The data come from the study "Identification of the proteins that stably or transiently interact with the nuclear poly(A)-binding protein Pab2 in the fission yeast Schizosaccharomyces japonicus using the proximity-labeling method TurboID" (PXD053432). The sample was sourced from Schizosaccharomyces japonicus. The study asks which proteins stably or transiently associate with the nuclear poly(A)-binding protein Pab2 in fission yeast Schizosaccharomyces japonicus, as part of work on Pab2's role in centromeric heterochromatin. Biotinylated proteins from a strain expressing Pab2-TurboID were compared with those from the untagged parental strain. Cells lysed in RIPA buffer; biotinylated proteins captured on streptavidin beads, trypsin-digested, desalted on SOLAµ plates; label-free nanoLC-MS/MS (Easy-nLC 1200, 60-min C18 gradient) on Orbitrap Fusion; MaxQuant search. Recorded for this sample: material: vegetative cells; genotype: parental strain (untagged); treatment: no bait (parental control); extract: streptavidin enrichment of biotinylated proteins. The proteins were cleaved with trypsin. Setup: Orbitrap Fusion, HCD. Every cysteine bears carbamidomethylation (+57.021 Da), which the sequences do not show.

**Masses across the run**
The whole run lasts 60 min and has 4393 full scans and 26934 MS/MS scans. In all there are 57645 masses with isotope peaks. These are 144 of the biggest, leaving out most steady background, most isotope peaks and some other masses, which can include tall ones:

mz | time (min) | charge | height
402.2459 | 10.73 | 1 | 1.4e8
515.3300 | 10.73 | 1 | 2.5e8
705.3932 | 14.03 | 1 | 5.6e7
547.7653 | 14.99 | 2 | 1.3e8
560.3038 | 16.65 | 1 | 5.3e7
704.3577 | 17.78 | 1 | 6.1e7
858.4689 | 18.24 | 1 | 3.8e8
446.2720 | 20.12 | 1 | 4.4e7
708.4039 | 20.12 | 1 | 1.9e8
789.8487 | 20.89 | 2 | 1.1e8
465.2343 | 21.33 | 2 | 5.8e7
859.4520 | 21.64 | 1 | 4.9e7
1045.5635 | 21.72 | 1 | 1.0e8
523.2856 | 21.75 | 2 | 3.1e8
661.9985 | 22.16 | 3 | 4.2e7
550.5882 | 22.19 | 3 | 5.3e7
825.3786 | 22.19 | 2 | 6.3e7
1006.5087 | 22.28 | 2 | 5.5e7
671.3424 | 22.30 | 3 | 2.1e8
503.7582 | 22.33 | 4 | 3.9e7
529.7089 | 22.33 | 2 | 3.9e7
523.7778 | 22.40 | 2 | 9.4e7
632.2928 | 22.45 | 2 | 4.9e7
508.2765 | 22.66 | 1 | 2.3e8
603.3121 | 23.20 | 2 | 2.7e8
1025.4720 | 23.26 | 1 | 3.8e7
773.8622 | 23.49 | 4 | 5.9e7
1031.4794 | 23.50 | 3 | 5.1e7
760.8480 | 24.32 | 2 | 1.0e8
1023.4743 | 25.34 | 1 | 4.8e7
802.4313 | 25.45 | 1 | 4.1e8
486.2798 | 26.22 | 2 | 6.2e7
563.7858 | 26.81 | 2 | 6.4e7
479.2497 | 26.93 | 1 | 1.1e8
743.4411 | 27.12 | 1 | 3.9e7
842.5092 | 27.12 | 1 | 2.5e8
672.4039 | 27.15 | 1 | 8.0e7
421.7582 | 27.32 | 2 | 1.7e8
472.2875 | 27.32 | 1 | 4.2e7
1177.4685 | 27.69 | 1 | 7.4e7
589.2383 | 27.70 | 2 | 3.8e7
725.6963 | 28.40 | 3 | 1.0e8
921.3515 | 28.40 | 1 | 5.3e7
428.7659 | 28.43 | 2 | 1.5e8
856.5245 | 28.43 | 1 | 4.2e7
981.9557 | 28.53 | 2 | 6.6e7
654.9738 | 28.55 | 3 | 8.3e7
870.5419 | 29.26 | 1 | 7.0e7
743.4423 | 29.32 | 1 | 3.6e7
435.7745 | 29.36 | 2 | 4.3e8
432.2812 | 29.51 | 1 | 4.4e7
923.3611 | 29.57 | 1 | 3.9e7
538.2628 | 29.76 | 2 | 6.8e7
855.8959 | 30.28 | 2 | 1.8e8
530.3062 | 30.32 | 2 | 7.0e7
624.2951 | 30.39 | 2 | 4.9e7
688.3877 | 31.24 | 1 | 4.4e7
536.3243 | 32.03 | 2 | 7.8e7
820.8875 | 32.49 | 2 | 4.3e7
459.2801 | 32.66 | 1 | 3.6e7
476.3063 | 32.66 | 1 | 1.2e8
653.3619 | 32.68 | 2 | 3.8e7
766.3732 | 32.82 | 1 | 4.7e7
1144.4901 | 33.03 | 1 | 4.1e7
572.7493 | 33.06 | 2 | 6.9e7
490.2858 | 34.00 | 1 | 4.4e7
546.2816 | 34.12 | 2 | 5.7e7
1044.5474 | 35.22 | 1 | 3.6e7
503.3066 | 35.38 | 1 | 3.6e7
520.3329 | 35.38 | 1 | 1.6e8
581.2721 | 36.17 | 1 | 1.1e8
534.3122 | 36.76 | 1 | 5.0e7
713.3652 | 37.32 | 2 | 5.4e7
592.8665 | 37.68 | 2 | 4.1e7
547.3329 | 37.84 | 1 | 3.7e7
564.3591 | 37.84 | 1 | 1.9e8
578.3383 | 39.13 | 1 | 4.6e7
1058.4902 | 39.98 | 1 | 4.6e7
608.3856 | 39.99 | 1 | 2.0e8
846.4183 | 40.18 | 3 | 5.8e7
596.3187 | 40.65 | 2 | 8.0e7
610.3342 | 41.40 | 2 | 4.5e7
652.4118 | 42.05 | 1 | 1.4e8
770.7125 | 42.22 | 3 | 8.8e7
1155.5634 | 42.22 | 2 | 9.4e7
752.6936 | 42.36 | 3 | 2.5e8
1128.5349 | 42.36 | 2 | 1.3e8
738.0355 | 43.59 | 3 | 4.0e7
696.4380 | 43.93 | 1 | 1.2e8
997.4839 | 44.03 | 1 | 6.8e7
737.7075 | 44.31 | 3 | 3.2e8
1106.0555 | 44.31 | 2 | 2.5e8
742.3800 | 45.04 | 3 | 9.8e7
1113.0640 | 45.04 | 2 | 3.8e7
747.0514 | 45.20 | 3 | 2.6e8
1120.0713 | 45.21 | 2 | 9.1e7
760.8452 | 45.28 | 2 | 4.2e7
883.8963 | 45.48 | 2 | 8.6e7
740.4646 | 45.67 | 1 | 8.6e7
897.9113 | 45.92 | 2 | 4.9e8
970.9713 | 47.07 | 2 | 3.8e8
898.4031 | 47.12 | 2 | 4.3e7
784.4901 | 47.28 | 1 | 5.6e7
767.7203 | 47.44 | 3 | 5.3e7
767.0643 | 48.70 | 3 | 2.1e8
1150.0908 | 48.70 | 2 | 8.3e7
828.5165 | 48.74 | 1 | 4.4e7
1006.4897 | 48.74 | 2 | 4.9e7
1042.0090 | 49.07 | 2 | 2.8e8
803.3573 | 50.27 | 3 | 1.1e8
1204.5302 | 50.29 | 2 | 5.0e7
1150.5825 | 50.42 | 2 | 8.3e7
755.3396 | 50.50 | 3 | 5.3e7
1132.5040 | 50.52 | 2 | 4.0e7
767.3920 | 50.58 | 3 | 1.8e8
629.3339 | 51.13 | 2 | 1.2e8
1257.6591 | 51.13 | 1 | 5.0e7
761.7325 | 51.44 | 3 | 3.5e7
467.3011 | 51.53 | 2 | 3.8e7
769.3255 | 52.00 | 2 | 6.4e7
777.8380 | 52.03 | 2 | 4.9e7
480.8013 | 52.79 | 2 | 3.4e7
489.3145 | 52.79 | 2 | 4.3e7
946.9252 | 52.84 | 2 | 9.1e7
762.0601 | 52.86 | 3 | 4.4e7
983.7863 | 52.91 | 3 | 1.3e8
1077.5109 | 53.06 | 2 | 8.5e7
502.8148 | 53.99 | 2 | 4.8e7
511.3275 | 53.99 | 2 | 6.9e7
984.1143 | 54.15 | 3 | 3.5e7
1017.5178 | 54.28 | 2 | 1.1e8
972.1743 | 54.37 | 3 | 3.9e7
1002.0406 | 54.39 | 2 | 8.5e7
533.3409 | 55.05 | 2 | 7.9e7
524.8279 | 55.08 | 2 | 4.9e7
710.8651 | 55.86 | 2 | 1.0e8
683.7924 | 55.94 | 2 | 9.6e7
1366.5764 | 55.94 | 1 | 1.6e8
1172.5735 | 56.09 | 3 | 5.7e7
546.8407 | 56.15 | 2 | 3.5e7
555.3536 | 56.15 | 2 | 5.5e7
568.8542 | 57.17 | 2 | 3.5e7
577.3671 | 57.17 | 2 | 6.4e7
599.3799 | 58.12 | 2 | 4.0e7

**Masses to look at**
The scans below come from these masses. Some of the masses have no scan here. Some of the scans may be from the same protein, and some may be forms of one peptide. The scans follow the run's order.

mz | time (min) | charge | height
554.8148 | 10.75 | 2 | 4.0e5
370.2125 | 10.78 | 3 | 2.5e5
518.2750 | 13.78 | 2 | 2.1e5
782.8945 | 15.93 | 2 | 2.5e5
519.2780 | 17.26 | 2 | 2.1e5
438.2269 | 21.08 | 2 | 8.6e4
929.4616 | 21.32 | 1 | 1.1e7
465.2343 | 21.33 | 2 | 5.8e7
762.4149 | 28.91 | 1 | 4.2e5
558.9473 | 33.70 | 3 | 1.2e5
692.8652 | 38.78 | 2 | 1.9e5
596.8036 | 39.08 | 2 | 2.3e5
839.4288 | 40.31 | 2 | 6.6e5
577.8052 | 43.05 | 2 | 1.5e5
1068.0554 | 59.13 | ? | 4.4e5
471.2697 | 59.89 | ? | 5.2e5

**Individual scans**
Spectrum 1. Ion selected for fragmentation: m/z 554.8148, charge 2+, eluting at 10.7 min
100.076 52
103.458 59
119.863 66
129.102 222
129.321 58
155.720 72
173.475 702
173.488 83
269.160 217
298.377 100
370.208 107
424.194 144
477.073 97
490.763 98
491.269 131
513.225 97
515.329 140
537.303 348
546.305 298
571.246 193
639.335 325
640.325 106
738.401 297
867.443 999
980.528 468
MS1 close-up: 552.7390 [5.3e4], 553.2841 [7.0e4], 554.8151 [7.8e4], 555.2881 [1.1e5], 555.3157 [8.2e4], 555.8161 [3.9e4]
What each peak is:
639.335 y(5)
738.401 y(6) +V
867.443 y(7) +E
980.528 y(8) +I
490.763 y(8)²⁺
546.305 parent-NH3²⁺
Interpretation: KIEVQQHAR
Probability: 99%

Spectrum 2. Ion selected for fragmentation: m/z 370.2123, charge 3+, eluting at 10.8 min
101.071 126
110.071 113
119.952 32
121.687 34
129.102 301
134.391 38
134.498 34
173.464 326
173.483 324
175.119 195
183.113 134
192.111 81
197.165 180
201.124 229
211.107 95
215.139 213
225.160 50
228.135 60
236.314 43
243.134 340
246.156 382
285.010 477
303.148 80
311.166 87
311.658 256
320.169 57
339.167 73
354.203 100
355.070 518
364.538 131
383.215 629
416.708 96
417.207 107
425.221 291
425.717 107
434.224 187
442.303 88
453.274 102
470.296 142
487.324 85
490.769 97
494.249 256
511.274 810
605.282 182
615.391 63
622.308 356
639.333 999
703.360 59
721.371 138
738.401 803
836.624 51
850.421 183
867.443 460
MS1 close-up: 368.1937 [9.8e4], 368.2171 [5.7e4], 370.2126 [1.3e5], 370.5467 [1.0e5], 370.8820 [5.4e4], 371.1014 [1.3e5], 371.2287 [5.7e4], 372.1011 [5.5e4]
The same neutral mass as scan 1, at another charge and at about the same time. Shared peaks include scan 1's y(5), y(6), y(7) and y(8)²⁺.
What each peak is:
175.119 y(1) +R
246.156 y(2) +A
383.215 y(3) +H
192.111 y(3)²⁺
511.274 y(4) +Q
639.333 y(5) +Q
320.169 y(5)²⁺
738.401 y(6) +V
867.443 y(7) +E
434.224 y(7)²⁺
490.769 y(8)²⁺ +I
470.296 b(4)
494.249 y(4)-NH3
622.308 y(5)-NH3
311.658 y(5)-NH3²⁺
721.371 y(6)-NH3
850.421 y(7)-NH3
425.221 y(7)-H2O²⁺
425.717 y(7)-NH3²⁺
225.160 b(2)-NH3
354.203 b(3)-NH3
453.274 b(4)-NH3
442.303 a(4)
364.538 parent-NH3³⁺
215.139 int. IE-CO
228.135 int. VQ
243.134 int. IE
101.071 imm(Q)
110.071 imm(H)
Interpretation: KIEVQQHAR
Probability: 99%

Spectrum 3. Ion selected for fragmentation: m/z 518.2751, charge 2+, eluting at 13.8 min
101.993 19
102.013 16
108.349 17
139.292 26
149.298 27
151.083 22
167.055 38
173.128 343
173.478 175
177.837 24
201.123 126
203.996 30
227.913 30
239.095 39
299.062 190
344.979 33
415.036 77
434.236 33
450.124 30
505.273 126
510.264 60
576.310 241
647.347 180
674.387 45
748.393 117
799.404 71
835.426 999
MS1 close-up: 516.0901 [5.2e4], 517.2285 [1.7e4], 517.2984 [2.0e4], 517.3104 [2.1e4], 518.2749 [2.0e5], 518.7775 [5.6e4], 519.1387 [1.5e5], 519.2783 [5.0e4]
What each peak is:
434.236 y(4)
505.273 y(5) +A
576.310 y(6) +A
647.347 y(7) +A
748.393 y(8) +T
835.426 y(9) +S
201.123 b(2) +TV
173.128 a(2)
Interpretation: TVSTAAATSAR
Probability: 99%

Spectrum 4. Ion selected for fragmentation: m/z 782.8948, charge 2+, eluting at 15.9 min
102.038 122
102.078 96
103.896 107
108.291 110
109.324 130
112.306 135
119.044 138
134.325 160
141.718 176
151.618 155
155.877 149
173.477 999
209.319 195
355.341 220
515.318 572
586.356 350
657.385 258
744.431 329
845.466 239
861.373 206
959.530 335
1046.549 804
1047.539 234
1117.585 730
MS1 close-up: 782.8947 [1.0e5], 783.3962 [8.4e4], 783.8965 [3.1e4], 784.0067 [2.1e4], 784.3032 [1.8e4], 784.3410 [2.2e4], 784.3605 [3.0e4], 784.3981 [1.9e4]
What each peak is:
515.318 y(5)
586.356 y(6) +A
657.385 y(7) +A
744.431 y(8) +S
845.466 y(9) +T
959.530 y(10) +N
1046.549 y(11) +S
1117.585 y(12) +A
Interpretation: STSTAASNTSAAPTAVK
Probability: 99%

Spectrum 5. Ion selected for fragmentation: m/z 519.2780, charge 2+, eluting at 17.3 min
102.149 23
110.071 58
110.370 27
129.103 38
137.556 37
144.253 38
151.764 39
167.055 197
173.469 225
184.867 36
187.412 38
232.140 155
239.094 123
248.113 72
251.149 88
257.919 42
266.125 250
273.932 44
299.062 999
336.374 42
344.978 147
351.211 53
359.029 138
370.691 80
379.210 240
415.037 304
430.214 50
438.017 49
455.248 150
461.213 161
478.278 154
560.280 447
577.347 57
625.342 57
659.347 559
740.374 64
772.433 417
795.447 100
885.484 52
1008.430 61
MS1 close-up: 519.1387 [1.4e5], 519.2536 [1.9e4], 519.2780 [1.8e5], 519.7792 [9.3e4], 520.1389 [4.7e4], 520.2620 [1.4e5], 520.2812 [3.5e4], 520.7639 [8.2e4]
What each peak is:
232.140 y(2) +GR
461.213 y(5) +GGD
560.280 y(6) +V
659.347 y(7) +V
772.433 y(8) +L
455.248 y(9)²⁺ +H
266.125 b(3) +GAH
379.210 b(4) +L
478.278 b(5) +V
577.347 b(6) +V
248.113 b(3)-H2O
251.149 int. HL
110.071 imm(H)
Interpretation: GAHLVVGGDGR
Probability: 99%

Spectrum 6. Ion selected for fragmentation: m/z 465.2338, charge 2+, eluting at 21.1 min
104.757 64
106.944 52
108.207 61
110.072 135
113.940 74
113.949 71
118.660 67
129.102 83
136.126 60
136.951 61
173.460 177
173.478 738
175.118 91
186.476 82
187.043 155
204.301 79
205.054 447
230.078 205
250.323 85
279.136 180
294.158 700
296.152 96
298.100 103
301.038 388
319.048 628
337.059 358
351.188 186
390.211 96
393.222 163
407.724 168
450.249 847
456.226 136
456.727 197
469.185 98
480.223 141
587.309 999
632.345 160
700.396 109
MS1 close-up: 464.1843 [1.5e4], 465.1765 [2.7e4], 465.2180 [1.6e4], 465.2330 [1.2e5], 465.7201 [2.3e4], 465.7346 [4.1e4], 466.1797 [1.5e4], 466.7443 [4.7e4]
What each peak is:
175.118 y(1) +R
393.222 y(3) +FA
450.249 y(4) +G
587.309 y(5) +H
294.158 y(5)²⁺
700.396 y(6) +I
407.724 y(8)²⁺ +GG
230.078 b(3) +DGG
480.223 b(5) +IH
456.226 parent-H2O²⁺
456.727 parent-NH3²⁺
110.072 imm(H)
Interpretation: DGGIHGFAR
Probability: 99%

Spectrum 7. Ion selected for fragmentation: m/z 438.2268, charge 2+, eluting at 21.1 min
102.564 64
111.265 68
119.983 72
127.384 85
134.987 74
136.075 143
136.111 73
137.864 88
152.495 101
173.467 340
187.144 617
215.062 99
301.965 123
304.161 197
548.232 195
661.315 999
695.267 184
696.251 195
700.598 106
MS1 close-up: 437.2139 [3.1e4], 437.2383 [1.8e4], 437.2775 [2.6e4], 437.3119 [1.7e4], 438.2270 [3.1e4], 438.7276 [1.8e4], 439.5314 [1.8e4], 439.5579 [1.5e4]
What each peak is:
304.161 y(2) +ER
548.232 y(4) +ED
661.315 y(5) +L
187.144 a(2)
Interpretation: TILEDER
Probability: 70%

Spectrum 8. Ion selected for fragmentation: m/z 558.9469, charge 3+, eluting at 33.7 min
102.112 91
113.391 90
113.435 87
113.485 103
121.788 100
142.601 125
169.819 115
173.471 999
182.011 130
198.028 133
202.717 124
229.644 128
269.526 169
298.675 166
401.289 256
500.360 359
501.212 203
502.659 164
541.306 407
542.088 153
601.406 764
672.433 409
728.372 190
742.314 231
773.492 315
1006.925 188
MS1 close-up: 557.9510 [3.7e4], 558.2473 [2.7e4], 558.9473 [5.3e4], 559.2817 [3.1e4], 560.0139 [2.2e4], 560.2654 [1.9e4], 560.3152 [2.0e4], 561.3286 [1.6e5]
What each peak is:
401.289 y(3) +ILR
500.360 y(4) +V
601.406 y(5) +T
773.492 y(7) +TA
501.212 b(4)
742.314 b(7) +PSG
Interpretation: FHTDPSGCTATVILR
Probability: 99%

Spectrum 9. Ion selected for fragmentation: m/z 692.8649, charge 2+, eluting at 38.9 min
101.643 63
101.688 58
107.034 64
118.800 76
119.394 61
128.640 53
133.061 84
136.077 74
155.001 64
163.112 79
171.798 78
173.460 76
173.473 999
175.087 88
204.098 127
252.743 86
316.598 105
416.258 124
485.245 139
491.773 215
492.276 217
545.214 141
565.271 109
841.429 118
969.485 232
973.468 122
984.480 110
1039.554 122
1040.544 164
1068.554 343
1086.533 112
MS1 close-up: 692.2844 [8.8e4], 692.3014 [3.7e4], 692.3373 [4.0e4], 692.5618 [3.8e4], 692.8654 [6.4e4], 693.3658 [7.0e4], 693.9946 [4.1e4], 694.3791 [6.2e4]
What each peak is:
133.061 y(1) +N
204.098 y(2) +A
416.258 y(4) +VI
841.429 b(7)
969.485 b(8) +Q
485.245 b(8)²⁺
1068.554 b(9) +V
136.077 imm(Y)
Interpretation: YLNEHAIQVIAN
Probability: 85%

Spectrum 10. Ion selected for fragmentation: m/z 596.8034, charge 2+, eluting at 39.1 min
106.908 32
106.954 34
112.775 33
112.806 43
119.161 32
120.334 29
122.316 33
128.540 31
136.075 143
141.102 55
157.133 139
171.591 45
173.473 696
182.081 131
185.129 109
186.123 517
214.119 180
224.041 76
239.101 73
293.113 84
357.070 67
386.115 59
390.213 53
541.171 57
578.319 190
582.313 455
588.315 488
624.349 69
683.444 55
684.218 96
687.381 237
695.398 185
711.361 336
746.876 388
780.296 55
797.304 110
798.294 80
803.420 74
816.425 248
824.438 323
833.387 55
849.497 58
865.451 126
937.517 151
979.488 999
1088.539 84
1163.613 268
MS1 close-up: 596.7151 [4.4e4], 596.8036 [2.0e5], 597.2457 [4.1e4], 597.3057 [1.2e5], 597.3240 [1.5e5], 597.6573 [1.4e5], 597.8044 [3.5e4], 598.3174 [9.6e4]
What each peak is:
390.213 y(3) +GWK
588.315 y(5) +PT
687.381 y(6) +V
816.425 y(7) +E
979.488 y(8) +Y
214.119 b(2) +NV
186.123 a(2)
136.075 imm(Y)
Interpretation: NVYEVPTGWK
Probability: 99%

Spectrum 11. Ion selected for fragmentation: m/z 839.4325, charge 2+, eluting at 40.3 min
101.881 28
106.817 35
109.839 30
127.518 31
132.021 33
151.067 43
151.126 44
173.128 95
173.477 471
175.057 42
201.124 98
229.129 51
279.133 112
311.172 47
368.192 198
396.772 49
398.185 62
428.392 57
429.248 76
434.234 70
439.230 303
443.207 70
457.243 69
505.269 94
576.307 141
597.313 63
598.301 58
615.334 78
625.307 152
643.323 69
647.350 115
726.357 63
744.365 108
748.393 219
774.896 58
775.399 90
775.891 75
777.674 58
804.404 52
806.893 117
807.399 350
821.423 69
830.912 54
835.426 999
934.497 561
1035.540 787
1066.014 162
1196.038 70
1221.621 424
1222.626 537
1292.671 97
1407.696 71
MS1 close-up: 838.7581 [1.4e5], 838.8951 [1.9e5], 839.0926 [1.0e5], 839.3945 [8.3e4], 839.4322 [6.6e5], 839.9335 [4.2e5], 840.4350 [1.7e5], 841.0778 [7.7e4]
Compared with scan 3, this peptide measures about 642.31 Da heavier. Shared peaks include scan 3's y(4), y(5), y(6), y(7), y(8) and y(9).
What each peak is:
434.234 y(4)
505.269 y(5) +A
576.307 y(6) +A
647.350 y(7) +A
748.393 y(8) +T
835.426 y(9) +S
934.497 y(10) +V
1035.540 y(11) +T
1221.621 y(12) +W
1292.671 y(13) +A
201.124 b(2) +SI
457.243 b(6)
643.323 b(7) +W
744.365 b(8) +T
229.129 y(2)-NH3
311.172 b(4)-H2O
368.192 b(5)-H2O
439.230 b(6)-H2O
625.307 b(7)-H2O
726.357 b(8)-H2O
173.128 a(2)
429.248 a(6)
830.912 parent-NH3²⁺
1222.626 y(12) 13C
Interpretation: SIAGGAWTVSTAAATSAR
Probability: 99%

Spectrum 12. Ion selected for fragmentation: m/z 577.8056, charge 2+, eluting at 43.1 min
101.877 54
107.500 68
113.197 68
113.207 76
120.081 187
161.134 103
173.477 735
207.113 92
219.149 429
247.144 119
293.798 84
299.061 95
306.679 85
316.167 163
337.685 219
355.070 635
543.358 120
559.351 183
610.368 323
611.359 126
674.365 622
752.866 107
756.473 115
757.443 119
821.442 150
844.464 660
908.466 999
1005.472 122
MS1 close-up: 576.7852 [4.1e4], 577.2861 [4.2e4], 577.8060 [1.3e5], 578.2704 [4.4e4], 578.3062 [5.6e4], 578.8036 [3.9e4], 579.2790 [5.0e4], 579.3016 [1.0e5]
What each peak is:
674.365 y(6)
337.685 y(6)²⁺
908.466 y(8) +SF
247.144 b(2) +FV
610.368 y(6)-CH4SO
844.464 y(8)-CH4SO
316.167 b(3)-H2O
219.149 a(2)
120.081 imm(F)
Interpretation: FVSFPAM(ox)ALR
Probability: 90%

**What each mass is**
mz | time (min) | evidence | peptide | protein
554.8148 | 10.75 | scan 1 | KIEVQQHAR | rpl43a
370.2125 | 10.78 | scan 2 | KIEVQQHAR | rpl43a
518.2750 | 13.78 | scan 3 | TVSTAAATSAR | rpl43a
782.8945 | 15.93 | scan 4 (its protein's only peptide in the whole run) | STSTAASNTSAAPTAVK | grx4 (rests on one peptide)
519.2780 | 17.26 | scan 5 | GAHLVVGGDGR | pgm1
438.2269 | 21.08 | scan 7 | TILEDER (uncertain) | ptc3, if the peptide is right
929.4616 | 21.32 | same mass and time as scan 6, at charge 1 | DGGIHGFAR | pgm1
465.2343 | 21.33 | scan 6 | DGGIHGFAR | pgm1
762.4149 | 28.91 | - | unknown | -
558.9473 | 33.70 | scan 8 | FHTDPSGCTATVILR | ptc3
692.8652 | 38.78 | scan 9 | YLNEHAIQVIAN | pgm1
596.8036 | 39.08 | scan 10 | NVYEVPTGWK | pgm1
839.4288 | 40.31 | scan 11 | SIAGGAWTVSTAAATSAR | rpl43a
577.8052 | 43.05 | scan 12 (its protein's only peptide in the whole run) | FVSFPAM(ox)ALR | yrs1 (rests on one peptide)
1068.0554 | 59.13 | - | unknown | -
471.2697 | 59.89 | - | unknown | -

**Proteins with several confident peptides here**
- Scans 1, 2, 3 and 11: 3 peptides of 60S ribosomal protein L43-B (rpl43a, B6K2P4). These scans cover residues 28-36 and 65-82 of its 94 residues.
- Scans 5, 6, 9 and 10: 4 peptides of phosphoglucomutase (alpha-D-glucose-1,6-bisphosphate-dependent) (pgm1, B6K020). These scans cover residues 52-74, 316-324 and 342-351 of its 557 residues.